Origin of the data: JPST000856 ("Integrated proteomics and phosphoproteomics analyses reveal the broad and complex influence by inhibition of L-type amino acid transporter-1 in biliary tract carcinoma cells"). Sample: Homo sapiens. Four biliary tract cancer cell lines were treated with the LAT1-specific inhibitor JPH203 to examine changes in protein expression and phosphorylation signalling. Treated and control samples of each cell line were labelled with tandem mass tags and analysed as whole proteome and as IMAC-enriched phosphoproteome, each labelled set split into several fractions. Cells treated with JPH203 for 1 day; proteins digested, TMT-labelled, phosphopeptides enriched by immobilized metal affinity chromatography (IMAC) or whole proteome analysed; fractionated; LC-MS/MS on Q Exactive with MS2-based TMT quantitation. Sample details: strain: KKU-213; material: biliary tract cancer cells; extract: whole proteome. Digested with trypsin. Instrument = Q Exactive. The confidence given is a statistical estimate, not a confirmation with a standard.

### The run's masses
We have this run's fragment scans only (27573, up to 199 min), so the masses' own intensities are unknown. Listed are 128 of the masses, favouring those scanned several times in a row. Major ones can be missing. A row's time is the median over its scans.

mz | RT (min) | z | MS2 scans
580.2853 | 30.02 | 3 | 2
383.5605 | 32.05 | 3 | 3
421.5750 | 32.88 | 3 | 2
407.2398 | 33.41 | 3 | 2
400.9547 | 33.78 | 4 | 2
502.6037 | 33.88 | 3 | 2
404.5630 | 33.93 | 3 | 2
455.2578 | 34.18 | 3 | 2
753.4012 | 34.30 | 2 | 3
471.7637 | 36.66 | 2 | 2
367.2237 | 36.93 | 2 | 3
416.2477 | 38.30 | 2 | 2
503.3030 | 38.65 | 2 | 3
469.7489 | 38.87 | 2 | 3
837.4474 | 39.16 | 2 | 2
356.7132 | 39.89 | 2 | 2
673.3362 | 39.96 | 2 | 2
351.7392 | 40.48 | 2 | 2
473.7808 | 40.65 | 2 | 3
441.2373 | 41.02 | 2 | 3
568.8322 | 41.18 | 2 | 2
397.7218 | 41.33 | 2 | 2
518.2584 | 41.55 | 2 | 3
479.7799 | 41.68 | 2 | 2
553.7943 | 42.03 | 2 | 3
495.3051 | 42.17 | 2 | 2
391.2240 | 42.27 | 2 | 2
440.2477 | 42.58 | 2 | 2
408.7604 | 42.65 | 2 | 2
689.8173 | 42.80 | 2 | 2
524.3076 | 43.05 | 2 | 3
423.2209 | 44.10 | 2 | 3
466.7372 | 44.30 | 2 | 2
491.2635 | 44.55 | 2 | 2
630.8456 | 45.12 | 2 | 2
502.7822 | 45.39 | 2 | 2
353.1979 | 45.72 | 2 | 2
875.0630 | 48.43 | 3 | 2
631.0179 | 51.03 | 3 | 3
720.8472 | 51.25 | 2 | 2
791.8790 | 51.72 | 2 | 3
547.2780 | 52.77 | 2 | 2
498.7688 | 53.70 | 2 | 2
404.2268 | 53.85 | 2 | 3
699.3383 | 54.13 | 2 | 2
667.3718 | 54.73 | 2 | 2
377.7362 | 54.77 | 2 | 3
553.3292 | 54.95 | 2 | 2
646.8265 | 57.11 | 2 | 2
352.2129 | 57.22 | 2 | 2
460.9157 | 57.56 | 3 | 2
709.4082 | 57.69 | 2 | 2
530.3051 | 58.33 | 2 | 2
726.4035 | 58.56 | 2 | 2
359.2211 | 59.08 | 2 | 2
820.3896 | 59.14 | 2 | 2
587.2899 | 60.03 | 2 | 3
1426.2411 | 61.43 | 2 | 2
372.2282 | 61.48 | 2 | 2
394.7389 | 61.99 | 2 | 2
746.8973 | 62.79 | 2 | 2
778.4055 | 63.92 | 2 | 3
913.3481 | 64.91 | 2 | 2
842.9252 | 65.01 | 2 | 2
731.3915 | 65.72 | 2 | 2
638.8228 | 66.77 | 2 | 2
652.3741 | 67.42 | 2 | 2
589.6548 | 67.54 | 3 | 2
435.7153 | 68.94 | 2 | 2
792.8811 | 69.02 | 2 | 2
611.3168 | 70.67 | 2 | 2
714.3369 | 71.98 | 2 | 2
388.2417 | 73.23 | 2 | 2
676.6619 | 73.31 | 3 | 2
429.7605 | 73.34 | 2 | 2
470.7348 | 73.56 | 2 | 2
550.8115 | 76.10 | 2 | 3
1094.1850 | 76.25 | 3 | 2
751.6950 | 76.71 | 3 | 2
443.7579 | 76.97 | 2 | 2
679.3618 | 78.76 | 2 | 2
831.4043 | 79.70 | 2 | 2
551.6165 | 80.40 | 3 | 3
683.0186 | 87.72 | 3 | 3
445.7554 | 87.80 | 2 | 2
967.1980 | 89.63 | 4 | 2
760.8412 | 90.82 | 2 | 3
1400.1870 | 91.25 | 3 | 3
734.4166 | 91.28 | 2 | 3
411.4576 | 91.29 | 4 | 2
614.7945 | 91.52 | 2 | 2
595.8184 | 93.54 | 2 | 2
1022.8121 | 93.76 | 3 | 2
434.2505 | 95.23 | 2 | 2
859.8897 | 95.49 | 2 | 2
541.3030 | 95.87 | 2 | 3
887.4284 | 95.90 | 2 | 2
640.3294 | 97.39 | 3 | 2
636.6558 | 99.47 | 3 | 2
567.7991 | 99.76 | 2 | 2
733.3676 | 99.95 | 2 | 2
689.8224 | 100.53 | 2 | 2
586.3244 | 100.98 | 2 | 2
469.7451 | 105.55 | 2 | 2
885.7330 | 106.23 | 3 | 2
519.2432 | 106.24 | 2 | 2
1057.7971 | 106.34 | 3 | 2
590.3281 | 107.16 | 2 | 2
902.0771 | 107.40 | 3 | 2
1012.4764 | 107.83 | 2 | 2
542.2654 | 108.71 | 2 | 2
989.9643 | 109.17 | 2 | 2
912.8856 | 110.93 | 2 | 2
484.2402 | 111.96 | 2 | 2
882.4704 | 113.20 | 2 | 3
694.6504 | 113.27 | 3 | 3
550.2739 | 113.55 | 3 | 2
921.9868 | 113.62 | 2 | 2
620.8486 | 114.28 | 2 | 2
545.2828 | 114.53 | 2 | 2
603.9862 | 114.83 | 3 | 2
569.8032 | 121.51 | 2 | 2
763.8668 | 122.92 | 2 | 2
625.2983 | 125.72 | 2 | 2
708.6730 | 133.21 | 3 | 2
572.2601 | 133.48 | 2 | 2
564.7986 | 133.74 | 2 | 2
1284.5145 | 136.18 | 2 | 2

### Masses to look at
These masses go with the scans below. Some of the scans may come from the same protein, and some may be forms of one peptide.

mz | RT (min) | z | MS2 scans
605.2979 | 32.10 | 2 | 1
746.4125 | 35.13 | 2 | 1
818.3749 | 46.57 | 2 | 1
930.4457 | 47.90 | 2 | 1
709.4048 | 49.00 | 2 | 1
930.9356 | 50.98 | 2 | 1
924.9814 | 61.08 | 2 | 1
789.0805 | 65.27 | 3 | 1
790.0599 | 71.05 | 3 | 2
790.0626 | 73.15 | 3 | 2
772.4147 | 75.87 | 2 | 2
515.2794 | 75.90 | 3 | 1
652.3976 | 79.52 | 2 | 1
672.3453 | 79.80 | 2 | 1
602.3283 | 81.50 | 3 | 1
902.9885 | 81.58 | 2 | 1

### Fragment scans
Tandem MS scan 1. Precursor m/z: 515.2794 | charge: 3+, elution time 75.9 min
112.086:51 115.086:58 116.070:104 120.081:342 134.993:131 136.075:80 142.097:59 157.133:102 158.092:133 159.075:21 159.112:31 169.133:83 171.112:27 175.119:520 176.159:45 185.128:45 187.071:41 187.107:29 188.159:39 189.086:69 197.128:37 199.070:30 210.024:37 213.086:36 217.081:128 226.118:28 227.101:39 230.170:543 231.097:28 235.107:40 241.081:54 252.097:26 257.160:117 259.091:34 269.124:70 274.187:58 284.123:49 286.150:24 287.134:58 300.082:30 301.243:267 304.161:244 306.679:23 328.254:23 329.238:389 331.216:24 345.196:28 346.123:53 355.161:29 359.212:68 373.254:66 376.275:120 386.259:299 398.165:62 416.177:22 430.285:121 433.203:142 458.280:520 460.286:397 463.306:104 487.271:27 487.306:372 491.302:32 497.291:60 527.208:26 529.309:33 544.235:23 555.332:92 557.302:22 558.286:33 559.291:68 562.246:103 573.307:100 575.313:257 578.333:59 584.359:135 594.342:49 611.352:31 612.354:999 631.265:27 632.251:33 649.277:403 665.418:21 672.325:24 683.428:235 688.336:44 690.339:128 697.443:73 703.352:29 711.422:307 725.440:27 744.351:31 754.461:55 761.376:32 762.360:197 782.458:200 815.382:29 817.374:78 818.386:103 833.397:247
Potential peptides:
- (tmt)-VGEPVALSEEER (99%)
Fragment annotation: 612.35 -> b4 | 230.17 -> cleaved tag | 175.12 -> y1 | 649.28 -> y5 | 329.24 -> b1 | 487.31 -> a3 | 711.42 -> b5 | 386.26 -> b2 | 301.24 -> a1 | 833.40 -> y7 | 304.16 -> y2 | 683.43 -> a5 | 782.46 -> b6 | 762.36 -> y6 | 433.20 -> y3 | 584.36 -> a4 | 158.09 -> y1-NH3 | 217.08 -> internal SE | 562.25 -> y4 | 157.13 -> internal AL-CO | 169.13 -> internal PV-CO | 189.09 -> internal SE-CO | 497.29 -> b3-H2O | 287.13 -> y2-NH3 | 754.46 -> a6 | 241.08 -> internal EE-H2O | 346.12 -> internal SEE | 112.09 -> immonium R-NH3 | 284.12 -> internal GEP | 594.34 -> b4-H2O | 185.13 -> internal AL | 187.07 -> internal GE | 227.10 -> internal EP | 197.13 -> internal PV | 259.09 -> internal EE | 632.25 -> y5-NH3 | 744.35 -> y6-H2O | 199.07 -> internal SE-H2O | 815.38 -> y7-H2O | 231.10 -> internal EE-CO | 631.27 -> y5-H2O | 171.11 -> internal VA | 286.15 -> y2-H2O | 544.24 -> y4-H2O | 416.18 -> y3-NH3 | 159.08 -> internal GE-CO

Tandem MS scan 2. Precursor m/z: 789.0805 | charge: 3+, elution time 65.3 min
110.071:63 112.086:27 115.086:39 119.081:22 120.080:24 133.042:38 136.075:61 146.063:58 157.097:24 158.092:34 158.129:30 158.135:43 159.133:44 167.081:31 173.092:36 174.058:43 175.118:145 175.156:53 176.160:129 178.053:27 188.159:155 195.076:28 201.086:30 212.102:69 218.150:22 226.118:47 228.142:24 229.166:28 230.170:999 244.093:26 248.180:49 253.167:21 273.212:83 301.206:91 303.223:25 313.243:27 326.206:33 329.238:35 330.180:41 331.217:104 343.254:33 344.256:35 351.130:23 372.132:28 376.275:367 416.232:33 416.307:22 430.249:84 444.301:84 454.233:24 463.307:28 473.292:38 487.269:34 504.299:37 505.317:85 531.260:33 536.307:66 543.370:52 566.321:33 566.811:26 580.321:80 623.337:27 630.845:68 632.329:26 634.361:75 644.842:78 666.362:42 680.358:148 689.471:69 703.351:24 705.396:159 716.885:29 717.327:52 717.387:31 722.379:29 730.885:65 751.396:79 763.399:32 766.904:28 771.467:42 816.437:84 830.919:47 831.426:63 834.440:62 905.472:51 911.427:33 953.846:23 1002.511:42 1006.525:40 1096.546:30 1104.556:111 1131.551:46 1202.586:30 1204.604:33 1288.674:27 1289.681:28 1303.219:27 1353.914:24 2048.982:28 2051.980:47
Potential peptides:
- (tmt)-AEGK(tmt)EGEEATAEAEEK(tmt) (99%)
Fragment annotation: 230.17 -> cleaved tag | 376.28 -> y1 | 705.40 -> y4 | 680.36 -> b9^2 | 301.21 -> b1 | 505.32 -> y2 | 430.25 -> b2 | 816.44 -> y5-H2O | 273.21 -> a1 | 580.32 -> b7^2 | 644.84 -> b8^2 | 634.36 -> y3 | 730.89 -> b10^2 | 831.43 -> b12^2 13C | 834.44 -> y5 | 905.47 -> y6 | 830.92 -> b12^2 | 1006.53 -> y7 | 487.27 -> b3 | 722.38 -> b10-NH3^2 | 1289.68 -> b8 13C | 1288.67 -> b8

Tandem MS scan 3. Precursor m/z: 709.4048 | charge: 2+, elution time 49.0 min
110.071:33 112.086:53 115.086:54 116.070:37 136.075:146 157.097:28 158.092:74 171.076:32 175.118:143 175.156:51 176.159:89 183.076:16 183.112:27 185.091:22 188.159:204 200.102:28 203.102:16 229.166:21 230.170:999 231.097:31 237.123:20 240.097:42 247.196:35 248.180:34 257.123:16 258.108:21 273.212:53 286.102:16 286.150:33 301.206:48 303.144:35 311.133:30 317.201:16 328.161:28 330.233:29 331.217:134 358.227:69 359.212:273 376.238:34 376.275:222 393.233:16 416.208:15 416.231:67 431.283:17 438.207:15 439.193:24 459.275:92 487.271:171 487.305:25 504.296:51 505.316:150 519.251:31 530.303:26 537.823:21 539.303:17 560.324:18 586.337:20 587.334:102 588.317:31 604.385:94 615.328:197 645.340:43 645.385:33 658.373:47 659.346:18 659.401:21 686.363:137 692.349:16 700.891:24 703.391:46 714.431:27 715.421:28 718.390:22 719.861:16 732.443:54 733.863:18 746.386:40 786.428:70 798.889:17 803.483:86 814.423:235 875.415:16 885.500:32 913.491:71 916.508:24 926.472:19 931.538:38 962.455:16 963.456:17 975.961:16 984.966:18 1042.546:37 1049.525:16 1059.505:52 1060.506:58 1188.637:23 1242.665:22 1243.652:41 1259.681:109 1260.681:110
Potential peptides:
- (tmt)-EQQAQVEK(tmt) (99%)
Fragment annotation: 230.17 -> cleaved tag | 359.21 -> b1 | 814.42 -> b5 | 376.28 -> y1 | 615.33 -> b3 | 487.27 -> b2 | 505.32 -> y2 | 686.36 -> b4 | 331.22 -> a1 | 587.33 -> a3 | 604.39 -> y3 | 459.28 -> a2 | 803.48 -> y5 | 913.49 -> b6 | 786.43 -> a5 | 732.44 -> y4 | 658.37 -> a4 | 931.54 -> y6 | 885.50 -> a6 | 328.16 -> internal QQA | 715.42 -> y4-NH3 | 714.43 -> y4-H2O | 530.30 -> y7^2 | 487.31 -> y2-H2O | 700.89 -> parent-NH3^2

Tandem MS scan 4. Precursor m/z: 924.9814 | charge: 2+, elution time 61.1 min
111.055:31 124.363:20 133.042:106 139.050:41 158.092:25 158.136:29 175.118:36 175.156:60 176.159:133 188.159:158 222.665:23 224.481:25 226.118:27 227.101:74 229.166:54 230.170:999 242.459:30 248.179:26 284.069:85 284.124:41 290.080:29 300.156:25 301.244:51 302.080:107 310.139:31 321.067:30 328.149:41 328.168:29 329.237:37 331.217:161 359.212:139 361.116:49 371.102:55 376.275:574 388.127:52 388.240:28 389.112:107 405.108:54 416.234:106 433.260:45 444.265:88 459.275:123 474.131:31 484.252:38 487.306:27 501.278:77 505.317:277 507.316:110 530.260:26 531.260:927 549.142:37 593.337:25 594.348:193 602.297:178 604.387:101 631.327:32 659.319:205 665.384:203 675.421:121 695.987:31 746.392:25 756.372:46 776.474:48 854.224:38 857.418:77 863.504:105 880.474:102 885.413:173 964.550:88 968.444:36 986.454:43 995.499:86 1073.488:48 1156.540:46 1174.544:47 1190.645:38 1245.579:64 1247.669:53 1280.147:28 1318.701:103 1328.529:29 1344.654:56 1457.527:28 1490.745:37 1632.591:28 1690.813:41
Potential peptides:
- (tmt)-EGDAGPETSTAVEK(tmt) (99%)
Fragment annotation: 230.17 -> cleaved tag | 531.26 -> b3 | 376.28 -> y1 | 505.32 -> y2 | 659.32 -> b5 | 602.30 -> b4 | 885.41 -> b7 | 331.22 -> a1 | 359.21 -> b1 | 675.42 -> y4 | 416.23 -> b2 | 863.50 -> y6 | 1318.70 -> y11 | 604.39 -> y3 | 964.55 -> y7 | 857.42 -> a7 | 227.10 -> internal PE | 1245.58 -> b11 | 1344.65 -> b12 | 1247.67 -> y10 | 776.47 -> y5 | 1073.49 -> b9 | 1174.54 -> b10 | 1156.54 -> b10-H2O | 756.37 -> b6 | 986.45 -> b8 | 328.15 -> internal PET | 284.12 -> internal GPE | 1190.65 -> y9 | 1490.75 -> y13 | 968.44 -> b8-H2O | 631.33 -> a5 | 310.14 -> internal PET-H2O | 388.24 -> a2 | 226.12 -> internal AGP | 487.31 -> y2-H2O | 300.16 -> internal AVE

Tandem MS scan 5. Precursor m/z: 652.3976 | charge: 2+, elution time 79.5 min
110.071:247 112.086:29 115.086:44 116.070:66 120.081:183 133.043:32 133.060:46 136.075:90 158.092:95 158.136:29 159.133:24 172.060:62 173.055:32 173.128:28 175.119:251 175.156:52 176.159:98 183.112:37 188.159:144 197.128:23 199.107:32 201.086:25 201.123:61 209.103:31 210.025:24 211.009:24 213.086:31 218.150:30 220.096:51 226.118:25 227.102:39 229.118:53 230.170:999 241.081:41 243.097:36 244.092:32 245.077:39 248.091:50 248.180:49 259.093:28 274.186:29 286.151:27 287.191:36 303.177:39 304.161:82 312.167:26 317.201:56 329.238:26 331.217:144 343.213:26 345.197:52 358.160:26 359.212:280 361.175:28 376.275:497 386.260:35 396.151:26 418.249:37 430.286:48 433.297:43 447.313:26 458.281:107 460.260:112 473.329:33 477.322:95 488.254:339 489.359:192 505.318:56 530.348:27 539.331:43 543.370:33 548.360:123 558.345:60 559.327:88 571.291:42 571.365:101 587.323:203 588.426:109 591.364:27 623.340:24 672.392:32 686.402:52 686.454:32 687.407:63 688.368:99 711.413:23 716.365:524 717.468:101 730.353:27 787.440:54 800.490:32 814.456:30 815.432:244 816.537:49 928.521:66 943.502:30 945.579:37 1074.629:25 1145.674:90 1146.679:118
Potential peptides:
- (tmt)-EEVEVLK(tmt) (99%)
Fragment annotation: 230.17 -> cleaved tag | 716.37 -> b4 | 376.28 -> y1 | 488.25 -> b2 | 359.21 -> b1 | 815.43 -> b5 | 587.32 -> b3 | 489.36 -> y2 | 331.22 -> a1 | 460.26 -> a2 | 588.43 -> y3 | 717.47 -> y4 | 688.37 -> a4 | 559.33 -> a3 | 928.52 -> b6 | 787.44 -> a5 | 816.54 -> y5 | 945.58 -> y6 | 358.16 -> internal EVE

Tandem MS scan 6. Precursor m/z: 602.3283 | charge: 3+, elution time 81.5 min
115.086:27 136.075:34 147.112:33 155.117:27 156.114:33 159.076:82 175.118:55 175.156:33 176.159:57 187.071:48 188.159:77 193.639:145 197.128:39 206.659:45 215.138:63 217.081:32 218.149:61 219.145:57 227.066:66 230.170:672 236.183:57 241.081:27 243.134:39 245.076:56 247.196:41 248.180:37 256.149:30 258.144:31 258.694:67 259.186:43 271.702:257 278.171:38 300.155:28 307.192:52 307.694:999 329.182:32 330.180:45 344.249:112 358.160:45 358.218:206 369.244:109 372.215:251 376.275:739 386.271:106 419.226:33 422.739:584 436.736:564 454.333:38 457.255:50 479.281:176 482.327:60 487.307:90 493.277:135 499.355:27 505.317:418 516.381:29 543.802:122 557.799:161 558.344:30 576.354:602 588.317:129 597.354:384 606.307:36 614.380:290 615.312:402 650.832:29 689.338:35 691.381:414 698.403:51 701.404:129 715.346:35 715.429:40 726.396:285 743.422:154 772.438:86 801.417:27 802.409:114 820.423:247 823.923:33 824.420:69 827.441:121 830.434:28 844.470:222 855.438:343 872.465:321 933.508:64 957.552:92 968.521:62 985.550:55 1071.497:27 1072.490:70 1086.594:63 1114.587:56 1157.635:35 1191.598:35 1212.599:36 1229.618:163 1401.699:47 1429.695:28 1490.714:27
Potential peptides:
- (tmt)-RLDEELEDAEK(tmt) (99%)
Fragment annotation: 307.69 -> b3^2 | 376.28 -> y1 | 230.17 -> cleaved tag | 576.35 -> y3 | 436.74 -> b5^2 | 505.32 -> y2 | 691.38 -> y4 | 615.31 -> b8^2 | 597.35 -> b3-NH3 | 855.44 -> b5-NH3 | 872.47 -> b5 | 614.38 -> b3 | 726.40 -> b4-NH3 | 372.22 -> b4^2 | 820.42 -> y5 | 844.47 -> a5 | 1229.62 -> b8 | 557.80 -> b7^2 | 743.42 -> b4 | 193.64 -> b1^2 | 493.28 -> b6^2 | 802.41 -> y5-H2O | 386.27 -> b1 | 957.55 -> a6 | 487.31 -> y2-H2O | 159.08 -> internal DA-CO | 227.07 -> internal DE-H2O | 933.51 -> y6 | 215.14 -> internal EL-CO | 1086.59 -> a7 | 968.52 -> b6-NH3 | 482.33 -> b2-NH3 | 1114.59 -> b7 | 245.08 -> internal DE | 985.55 -> b6 | 187.07 -> internal DA | 1401.70 -> y10-H2O | 358.16 -> internal LDE | 715.43 -> a4 | 243.13 -> internal EL | 1212.60 -> b8-NH3 | 606.31 -> b8-H2O^2 | 715.35 -> b10^2 | 1191.60 -> y8 | 217.08 -> internal DE-CO | 558.34 -> y3-H2O | 650.83 -> b9^2 | 1429.70 -> b10 | 499.36 -> b2

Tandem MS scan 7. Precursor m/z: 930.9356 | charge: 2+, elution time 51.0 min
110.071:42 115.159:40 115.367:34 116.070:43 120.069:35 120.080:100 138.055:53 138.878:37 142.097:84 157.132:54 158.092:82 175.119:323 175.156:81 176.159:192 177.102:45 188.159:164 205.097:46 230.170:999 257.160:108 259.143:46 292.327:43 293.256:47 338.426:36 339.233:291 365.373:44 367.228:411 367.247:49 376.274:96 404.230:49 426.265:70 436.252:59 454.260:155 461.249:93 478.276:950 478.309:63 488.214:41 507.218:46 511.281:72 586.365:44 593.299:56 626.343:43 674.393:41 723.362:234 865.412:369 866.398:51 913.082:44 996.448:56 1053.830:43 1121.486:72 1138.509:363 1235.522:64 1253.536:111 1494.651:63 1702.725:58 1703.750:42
Potential peptides:
- (tmt)-HSGPN(deam)SADSANDGFVR (99%)
Fragment annotation: 230.17 -> cleaved tag | 478.28 -> y4 | 367.23 -> b1 | 865.41 -> y8 | 1138.51 -> y11 | 175.12 -> y1 | 339.23 -> a1 | 723.36 -> b5 | 454.26 -> b2 | 1253.54 -> y12 | 257.16 -> y2-NH3 | 120.08 -> immonium F | 461.25 -> y4-NH3 | 158.09 -> y1-NH3 | 1121.49 -> y11-NH3 | 511.28 -> b3 | 426.27 -> a2 | 1235.52 -> y12-H2O | 1494.65 -> y15 | 436.25 -> b2-H2O | 996.45 -> b8 | 593.30 -> y5 | 404.23 -> y3-NH3 | 205.10 -> internal GF | 177.10 -> internal GF-CO | 110.07 -> immonium H

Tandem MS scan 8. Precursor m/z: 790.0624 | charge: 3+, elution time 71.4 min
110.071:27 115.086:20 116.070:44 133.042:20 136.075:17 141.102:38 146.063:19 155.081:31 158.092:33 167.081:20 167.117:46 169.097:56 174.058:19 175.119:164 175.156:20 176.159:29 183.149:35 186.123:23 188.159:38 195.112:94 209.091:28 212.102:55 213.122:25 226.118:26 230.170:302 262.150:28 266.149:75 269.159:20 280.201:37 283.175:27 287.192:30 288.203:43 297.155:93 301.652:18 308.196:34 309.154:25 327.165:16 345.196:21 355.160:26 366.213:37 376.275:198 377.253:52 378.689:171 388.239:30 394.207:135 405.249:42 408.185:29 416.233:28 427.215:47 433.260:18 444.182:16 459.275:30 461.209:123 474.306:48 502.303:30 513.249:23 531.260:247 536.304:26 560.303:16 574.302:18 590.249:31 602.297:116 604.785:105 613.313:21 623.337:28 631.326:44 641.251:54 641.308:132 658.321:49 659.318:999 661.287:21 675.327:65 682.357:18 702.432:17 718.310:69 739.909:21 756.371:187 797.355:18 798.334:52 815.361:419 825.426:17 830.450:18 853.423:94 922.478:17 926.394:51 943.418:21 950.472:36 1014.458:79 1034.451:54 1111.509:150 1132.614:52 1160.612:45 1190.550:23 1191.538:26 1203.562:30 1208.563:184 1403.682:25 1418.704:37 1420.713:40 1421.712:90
Potential peptides:
- (tmt)-EGDAGPET(ph)S(ph)TAVEK(tmt)K(tmt) at M+2 (15%)
- (tmt)-EGDAGPET(ph)ST(ph)AVEK(tmt)K(tmt) at M+2 (15%)
- (tmt)-EGDAGPETS(ph)T(ph)AVEK(tmt)K(tmt) at M+2 (5%)
The doubt is over which residue is modified.
Fragment annotation, taking the likeliest candidate: 659.32 -> b5 | 230.17 -> cleaved tag | 531.26 -> b3 | 376.28 -> y1 | 756.37 -> b6 | 641.31 -> b5-H2O | 602.30 -> b4 | 631.33 -> a5 | 388.24 -> a2 | 416.23 -> b2 | 355.16 -> internal AGPE | 226.12 -> internal AGP | 513.25 -> b3-H2O | 574.30 -> a4

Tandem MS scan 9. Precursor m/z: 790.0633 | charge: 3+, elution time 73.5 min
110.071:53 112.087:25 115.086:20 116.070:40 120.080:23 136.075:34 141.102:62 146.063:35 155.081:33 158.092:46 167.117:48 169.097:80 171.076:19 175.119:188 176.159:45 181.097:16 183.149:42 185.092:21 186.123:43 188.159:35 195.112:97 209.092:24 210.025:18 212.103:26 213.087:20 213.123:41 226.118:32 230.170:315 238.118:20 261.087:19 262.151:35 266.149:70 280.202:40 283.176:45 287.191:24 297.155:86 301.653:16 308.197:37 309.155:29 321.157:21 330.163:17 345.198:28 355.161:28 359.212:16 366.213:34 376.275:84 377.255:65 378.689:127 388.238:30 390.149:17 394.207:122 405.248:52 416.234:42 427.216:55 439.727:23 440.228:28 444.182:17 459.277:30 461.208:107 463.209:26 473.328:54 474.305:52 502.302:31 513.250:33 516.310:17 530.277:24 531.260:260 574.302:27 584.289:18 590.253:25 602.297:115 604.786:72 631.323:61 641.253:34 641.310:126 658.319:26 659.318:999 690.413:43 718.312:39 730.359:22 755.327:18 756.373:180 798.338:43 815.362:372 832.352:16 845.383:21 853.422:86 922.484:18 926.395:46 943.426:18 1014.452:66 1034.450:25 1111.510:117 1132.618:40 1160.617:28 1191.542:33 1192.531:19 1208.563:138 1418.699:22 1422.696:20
Potential peptides:
- (tmt)-EGDAGPET(ph)S(ph)TAVEK(tmt)K(tmt) at M+2 (25%)
- (tmt)-EGDAGPET(ph)ST(ph)AVEK(tmt)K(tmt) at M+2 (20%)
- (tmt)-EGDAGPETS(ph)T(ph)AVEK(tmt)K(tmt) at M+2 (10%)
The doubt is over which residue is modified.
Fragment annotation, taking the likeliest candidate: 659.32 -> b5 | 230.17 -> cleaved tag | 531.26 -> b3 | 756.37 -> b6 | 641.31 -> b5-H2O | 602.30 -> b4 | 376.28 -> y1 | 631.32 -> a5 | 416.23 -> b2 | 513.25 -> b3-H2O | 226.12 -> internal AGP | 388.24 -> a2 | 355.16 -> internal AGPE | 574.30 -> a4 | 584.29 -> b4-H2O | 359.21 -> b1

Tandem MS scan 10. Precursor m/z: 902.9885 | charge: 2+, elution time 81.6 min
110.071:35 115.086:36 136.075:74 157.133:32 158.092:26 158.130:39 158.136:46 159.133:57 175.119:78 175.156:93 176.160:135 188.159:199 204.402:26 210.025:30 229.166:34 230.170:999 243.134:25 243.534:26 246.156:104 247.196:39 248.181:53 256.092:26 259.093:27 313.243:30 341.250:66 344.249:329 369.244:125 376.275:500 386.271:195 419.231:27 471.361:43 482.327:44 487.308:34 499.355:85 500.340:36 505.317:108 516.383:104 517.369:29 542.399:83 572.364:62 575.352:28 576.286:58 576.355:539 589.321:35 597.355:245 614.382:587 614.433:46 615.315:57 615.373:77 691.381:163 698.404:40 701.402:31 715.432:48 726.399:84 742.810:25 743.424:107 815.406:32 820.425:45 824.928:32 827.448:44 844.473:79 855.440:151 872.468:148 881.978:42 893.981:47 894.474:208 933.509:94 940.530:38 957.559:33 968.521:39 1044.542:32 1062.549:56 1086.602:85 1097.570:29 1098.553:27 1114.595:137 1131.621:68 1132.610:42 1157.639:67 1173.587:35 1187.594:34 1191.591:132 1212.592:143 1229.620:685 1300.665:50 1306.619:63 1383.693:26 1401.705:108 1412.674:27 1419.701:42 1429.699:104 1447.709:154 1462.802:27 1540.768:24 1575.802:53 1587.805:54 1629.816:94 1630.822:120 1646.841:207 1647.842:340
The same neutral mass as scan 6, at another charge and at about the same time. Shared peaks include that scan's b10, y1, y2, y3, y4, y5, y6 and y8.
Potential peptides:
- (tmt)-RLDEELEDAEK(tmt) (99%)
Fragment annotation: 230.17 -> cleaved tag | 1229.62 -> b8 | 614.38 -> b3 | 576.36 -> y3 | 376.28 -> y1 | 597.36 -> b3-NH3 | 894.47 -> parent-NH3^2 | 386.27 -> b1 | 691.38 -> y4 | 855.44 -> b5-NH3 | 872.47 -> b5 | 1212.59 -> b8-NH3 | 1114.60 -> b7 | 1191.59 -> y8 | 1401.71 -> y10-H2O | 505.32 -> y2 | 743.42 -> b4 | 1429.70 -> b10 | 933.51 -> y6 | 1086.60 -> a7 | 499.36 -> b2 | 726.40 -> b4-NH3 | 844.47 -> a5 | 1306.62 -> y9 | 615.32 -> b8^2 | 1062.55 -> y7 | 1300.67 -> b9 | 715.43 -> a4 | 893.98 -> parent-H2O^2 | 820.43 -> y5 | 482.33 -> b2-NH3 | 471.36 -> a2 | 1419.70 -> y10 | 968.52 -> b6-NH3 | 1173.59 -> y8-H2O | 487.31 -> y2-H2O | 1044.54 -> y7-H2O | 1097.57 -> b7-NH3 | 1412.67 -> b10-NH3 | 259.09 -> internal EE | 243.13 -> internal EL

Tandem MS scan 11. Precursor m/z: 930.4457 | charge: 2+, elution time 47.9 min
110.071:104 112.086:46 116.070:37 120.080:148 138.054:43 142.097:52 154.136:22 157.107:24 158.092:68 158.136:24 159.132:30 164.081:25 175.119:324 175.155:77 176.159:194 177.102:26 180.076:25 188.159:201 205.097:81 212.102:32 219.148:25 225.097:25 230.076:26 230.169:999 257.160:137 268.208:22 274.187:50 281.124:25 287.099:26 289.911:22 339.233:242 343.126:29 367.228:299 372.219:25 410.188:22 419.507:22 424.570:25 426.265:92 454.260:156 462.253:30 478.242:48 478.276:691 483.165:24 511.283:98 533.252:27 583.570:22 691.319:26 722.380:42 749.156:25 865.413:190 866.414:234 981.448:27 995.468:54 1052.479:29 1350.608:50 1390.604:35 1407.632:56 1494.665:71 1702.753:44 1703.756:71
Compared with scan 7, the neutral mass is about 0.98 Da lighter. Recurring here: that scan's b1, b2, b3, y1, y4 and y8. Shifted by that mass: scan 7's b5 to 722.38, b8 to 995.47.
Potential peptides:
- (tmt)-HSGPNSADSANDGFVR (99%)
Fragment annotation: 230.17 -> cleaved tag | 478.28 -> y4 | 175.12 -> y1 | 367.23 -> b1 | 339.23 -> a1 | 865.41 -> y8 | 454.26 -> b2 | 120.08 -> immonium F | 257.16 -> y2-NH3 | 110.07 -> immonium H | 511.28 -> b3 | 426.27 -> a2 | 205.10 -> internal GF | 158.09 -> y1-NH3 | 995.47 -> b8 | 274.19 -> y2 | 112.09 -> immonium R-NH3 | 722.38 -> b5 | 212.10 -> internal PN | 230.08 -> internal ND | 287.10 -> internal NDG | 177.10 -> internal GF-CO | 157.11 -> y1-H2O

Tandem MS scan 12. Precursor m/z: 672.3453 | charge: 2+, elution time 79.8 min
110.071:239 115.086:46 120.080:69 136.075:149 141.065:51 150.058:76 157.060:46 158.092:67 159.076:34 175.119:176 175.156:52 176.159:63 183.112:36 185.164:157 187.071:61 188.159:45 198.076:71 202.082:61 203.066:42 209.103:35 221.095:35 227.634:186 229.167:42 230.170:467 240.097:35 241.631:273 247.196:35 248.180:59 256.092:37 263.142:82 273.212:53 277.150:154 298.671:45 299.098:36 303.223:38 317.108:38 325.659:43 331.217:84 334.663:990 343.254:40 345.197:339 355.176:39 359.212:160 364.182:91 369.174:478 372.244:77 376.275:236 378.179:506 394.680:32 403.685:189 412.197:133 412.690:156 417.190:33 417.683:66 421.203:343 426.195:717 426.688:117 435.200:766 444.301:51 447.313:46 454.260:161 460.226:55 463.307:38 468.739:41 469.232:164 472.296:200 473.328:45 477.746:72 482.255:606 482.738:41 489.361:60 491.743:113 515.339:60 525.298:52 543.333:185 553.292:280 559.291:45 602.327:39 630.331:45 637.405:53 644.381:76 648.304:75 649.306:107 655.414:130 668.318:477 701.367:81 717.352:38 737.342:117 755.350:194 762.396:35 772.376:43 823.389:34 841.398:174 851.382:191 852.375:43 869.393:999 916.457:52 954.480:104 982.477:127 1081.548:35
Potential peptides:
- (tmt)-DHADSNIVIM (99%)
Fragment annotation: 869.39 -> b6 | 435.20 -> b6^2 | 426.20 -> b6-H2O^2 | 482.26 -> b2 | 378.18 -> b5^2 | 369.17 -> b5-H2O^2 | 668.32 -> b4 | 230.17 -> cleaved tag | 345.20 -> b1 | 553.29 -> b3 | 110.07 -> immonium H | 755.35 -> b5 | 851.38 -> b6-H2O | 841.40 -> a6 | 454.26 -> a2 | 982.48 -> b7 | 737.34 -> b5-H2O | 426.69 -> b6-NH3^2 | 491.74 -> b7^2 | 954.48 -> a7 | 263.14 -> y2 | 150.06 -> y1 | 202.08 -> internal SN | 187.07 -> internal AD | 525.30 -> a3 | 203.07 -> internal DS | 482.74 -> b7-H2O^2 | 317.11 -> internal DSN | 299.10 -> internal DSN-H2O | 1081.55 -> b8 | 209.10 -> internal HA | 159.08 -> internal AD-CO

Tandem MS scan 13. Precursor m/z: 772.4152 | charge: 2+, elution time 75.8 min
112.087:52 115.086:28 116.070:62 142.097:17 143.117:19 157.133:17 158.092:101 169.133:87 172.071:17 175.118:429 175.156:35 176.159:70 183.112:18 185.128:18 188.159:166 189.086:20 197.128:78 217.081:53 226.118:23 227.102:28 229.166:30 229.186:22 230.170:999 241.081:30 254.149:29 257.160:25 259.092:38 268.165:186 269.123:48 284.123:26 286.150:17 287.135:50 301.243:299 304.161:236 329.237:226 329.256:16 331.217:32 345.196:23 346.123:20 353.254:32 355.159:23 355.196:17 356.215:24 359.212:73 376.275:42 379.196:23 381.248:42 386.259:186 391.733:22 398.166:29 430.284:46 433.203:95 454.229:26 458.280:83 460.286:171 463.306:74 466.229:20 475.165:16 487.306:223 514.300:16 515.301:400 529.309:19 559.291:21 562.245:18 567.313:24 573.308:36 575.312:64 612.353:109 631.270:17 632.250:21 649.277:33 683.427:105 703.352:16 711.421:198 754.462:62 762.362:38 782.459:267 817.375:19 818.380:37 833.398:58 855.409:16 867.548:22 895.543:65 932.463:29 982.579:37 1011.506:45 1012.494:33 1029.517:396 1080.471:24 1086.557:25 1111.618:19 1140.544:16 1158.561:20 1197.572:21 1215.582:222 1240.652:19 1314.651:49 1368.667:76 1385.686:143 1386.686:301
The same neutral mass as scan 1, at another charge and at about the same time. Shared peaks include that scan's b6, y1, y2, y3, y4, y5, y6 and y7.
Potential peptides:
- (tmt)-VGEPVALSEEER (99%)
Fragment annotation: 230.17 -> cleaved tag | 175.12 -> y1 | 515.30 -> b3 | 1029.52 -> y9 | 301.24 -> a1 | 782.46 -> b6 | 304.16 -> y2 | 329.24 -> b1 | 487.31 -> a3 | 1215.58 -> y11 | 711.42 -> b5 | 268.17 -> internal PVA | 386.26 -> b2 | 612.35 -> b4 | 683.43 -> a5 | 158.09 -> y1-NH3 | 433.20 -> y3 | 169.13 -> internal PV-CO | 197.13 -> internal PV | 895.54 -> b7 | 754.46 -> a6 | 833.40 -> y7 | 217.08 -> internal SE | 112.09 -> immonium R-NH3 | 287.14 -> y2-NH3 | 1011.51 -> y9-H2O | 381.25 -> internal PVAL | 762.36 -> y6 | 259.09 -> internal EE | 982.58 -> b8 | 649.28 -> y5 | 1012.49 -> y9-NH3 | 241.08 -> internal EE-H2O | 932.46 -> y8 | 227.10 -> internal EP | 284.12 -> internal GEP | 867.55 -> a7 | 632.25 -> y5-NH3 | 1197.57 -> y11-H2O | 189.09 -> internal SE-CO | 346.12 -> internal SEE | 1158.56 -> y10 | 1111.62 -> b9 | 1240.65 -> b10 | 562.25 -> y4 | 185.13 -> internal AL | 631.27 -> y5-H2O | 157.13 -> internal AL-CO | 286.15 -> y2-H2O | 1140.54 -> y10-H2O | 475.17 -> internal SEEE

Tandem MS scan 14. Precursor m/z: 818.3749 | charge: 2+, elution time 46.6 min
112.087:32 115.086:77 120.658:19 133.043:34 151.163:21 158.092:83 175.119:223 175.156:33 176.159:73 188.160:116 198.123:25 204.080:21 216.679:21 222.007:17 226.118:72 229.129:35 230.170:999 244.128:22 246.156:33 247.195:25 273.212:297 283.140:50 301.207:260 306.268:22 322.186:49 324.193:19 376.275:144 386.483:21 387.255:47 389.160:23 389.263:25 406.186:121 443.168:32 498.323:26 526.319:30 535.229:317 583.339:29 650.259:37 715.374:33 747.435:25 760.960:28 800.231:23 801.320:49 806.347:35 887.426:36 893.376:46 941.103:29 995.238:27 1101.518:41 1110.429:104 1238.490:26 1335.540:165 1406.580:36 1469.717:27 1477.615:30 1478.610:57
Potential peptides:
- (tmt)-APQGC(cam)SGVDEC(cam)AR (99%)
Fragment annotation: 230.17 -> cleaved tag | 535.23 -> y4 | 273.21 -> a1 | 301.21 -> b1 | 175.12 -> y1 | 1335.54 -> y12 | 406.19 -> y3 | 1110.43 -> y10 | 158.09 -> y1-NH3 | 226.12 -> internal PQ | 283.14 -> internal PQG | 893.38 -> y8 | 1101.52 -> b9 | 650.26 -> y5 | 887.43 -> b7 | 806.35 -> y7 | 229.13 -> y2-NH3 | 133.04 -> immonium C(cam) | 246.16 -> y2 | 443.17 -> internal PQGC(cam) | 112.09 -> immonium R-NH3 | 526.32 -> b3 | 583.34 -> b4 | 498.32 -> a3 | 1238.49 -> y11 | 198.12 -> internal PQ-CO | 389.16 -> y3-NH3 | 244.13 -> internal SGV

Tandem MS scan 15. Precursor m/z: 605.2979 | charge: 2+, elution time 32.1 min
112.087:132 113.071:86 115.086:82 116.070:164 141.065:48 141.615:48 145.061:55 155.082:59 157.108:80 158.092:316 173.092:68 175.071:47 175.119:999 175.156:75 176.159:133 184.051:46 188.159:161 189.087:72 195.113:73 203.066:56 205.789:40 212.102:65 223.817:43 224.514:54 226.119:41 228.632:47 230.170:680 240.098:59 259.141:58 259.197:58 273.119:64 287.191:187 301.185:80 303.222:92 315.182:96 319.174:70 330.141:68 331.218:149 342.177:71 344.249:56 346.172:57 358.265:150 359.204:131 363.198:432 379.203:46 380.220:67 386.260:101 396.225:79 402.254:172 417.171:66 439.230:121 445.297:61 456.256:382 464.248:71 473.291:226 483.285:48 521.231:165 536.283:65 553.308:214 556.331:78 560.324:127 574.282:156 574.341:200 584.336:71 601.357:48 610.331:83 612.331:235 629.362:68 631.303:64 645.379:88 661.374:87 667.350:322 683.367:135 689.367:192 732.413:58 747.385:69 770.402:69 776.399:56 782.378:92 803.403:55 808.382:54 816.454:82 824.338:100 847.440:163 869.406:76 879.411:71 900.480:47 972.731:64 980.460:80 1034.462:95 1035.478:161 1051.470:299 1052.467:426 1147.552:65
Potential peptides:
- (tmt)-GVSSESSGDR (99%)
Fragment annotation: 175.12 -> y1 | 230.17 -> cleaved tag | 158.09 -> y1-NH3 | 473.29 -> b3 | 689.37 -> b5 | 287.19 -> b1 | 521.23 -> y5 | 1035.48 -> b9 | 358.27 -> a2 | 112.09 -> immonium R-NH3 | 560.32 -> b4 | 386.26 -> b2 | 824.34 -> y8 | 661.37 -> a5 | 157.11 -> y1-H2O | 330.14 -> y3-NH3 | 417.17 -> y4-NH3 | 273.12 -> y2-NH3 | 445.30 -> a3 | 259.20 -> a1 | 776.40 -> b6
Apparently also in the isolation window: (tmt)-TAATASDSTR, 2+, precursor 605.32. Ions: 363.20 -> y3 | 402.25 -> b2 | 574.34 -> b4 | 645.38 -> b5 | 732.41 -> b6 | 808.38 -> y8 | 847.44 -> b7 | 879.41 -> y9

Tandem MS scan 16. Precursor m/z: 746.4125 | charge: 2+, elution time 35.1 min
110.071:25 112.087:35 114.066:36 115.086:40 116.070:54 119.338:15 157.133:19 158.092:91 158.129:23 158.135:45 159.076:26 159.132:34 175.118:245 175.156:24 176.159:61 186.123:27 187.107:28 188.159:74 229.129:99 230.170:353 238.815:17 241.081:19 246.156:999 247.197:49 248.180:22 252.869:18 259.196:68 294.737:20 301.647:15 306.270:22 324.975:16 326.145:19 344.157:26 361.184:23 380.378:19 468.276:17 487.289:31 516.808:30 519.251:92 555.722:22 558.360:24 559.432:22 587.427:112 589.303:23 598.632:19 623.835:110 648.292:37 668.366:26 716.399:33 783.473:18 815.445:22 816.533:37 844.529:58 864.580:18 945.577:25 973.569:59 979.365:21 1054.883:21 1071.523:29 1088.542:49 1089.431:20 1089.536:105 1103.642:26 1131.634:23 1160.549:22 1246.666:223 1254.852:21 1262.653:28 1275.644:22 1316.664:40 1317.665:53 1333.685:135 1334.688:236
Potential peptides:
- (tmt)-K(tmt)QEESADAR (99%)
Fragment annotation: 246.16 -> y2 | 230.17 -> cleaved tag | 175.12 -> y1 | 1246.67 -> b7 | 587.43 -> b1 | 623.84 -> b7^2 | 229.13 -> y2-NH3 | 519.25 -> y5 | 158.09 -> y1-NH3 | 973.57 -> b4 | 844.53 -> b3 | 648.29 -> y6 | 816.53 -> a3 | 112.09 -> immonium R-NH3 | 487.29 -> b4^2 | 1103.64 -> a6 | 159.08 -> internal SA | 344.16 -> y3-NH3 | 945.58 -> a4 | 1131.63 -> b6 | 361.18 -> y3 | 559.43 -> a1

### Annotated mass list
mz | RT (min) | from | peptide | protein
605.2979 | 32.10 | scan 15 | (tmt)-GVSSESSGDR | SF3B2
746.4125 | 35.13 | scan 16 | (tmt)-K(tmt)QEESADAR | FLII
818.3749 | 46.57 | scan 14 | (tmt)-APQGC(cam)SGVDEC(cam)AR | PBXIP1
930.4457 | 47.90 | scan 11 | (tmt)-HSGPNSADSANDGFVR | HNRNPF
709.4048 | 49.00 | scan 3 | (tmt)-EQQAQVEK(tmt) | SF3B2
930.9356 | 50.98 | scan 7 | (tmt)-HSGPN(deam)SADSANDGFVR | HNRNPF
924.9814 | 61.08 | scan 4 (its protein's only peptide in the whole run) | (tmt)-EGDAGPETSTAVEK(tmt) | TMEM128 (rests on one peptide)
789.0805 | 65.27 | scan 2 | (tmt)-AEGK(tmt)EGEEATAEAEEK(tmt) | FLII
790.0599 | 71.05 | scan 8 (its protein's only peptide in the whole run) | (tmt)-EGDAGPET(ph)S(ph)TAVEK(tmt)K(tmt) at M+2 (only a guess) | TMEM128, if the peptide is right (rests on one peptide)
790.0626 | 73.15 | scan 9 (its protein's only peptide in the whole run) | (tmt)-EGDAGPET(ph)S(ph)TAVEK(tmt)K(tmt) at M+2 (only a guess) | TMEM128, if the peptide is right (rests on one peptide)
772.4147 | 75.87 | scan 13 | (tmt)-VGEPVALSEEER | SF3B2
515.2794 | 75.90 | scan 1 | (tmt)-VGEPVALSEEER | SF3B2
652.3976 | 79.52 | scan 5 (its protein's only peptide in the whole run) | (tmt)-EEVEVLK(tmt) | TSC22D4 (or a close relative) (rests on one peptide)
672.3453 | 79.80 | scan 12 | (tmt)-DHADSNIVIM | RAB11B (or a close relative)
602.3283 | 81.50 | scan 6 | (tmt)-RLDEELEDAEK(tmt) | PSMD6
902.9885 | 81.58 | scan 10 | (tmt)-RLDEELEDAEK(tmt) | PSMD6

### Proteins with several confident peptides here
- Scans 1, 3, 13 and 15: 3 peptides of Splicing factor 3B subunit 2 (SF3B2, Q13435). These scans cover residues 135-146, 341-350 and 850-857 of its 895 residues.
- Scans 2 and 16: 2 peptides of Protein flightless-1 homolog (FLII, Q13045). These scans cover residues 459-467 and 959-974 of its 1269 residues.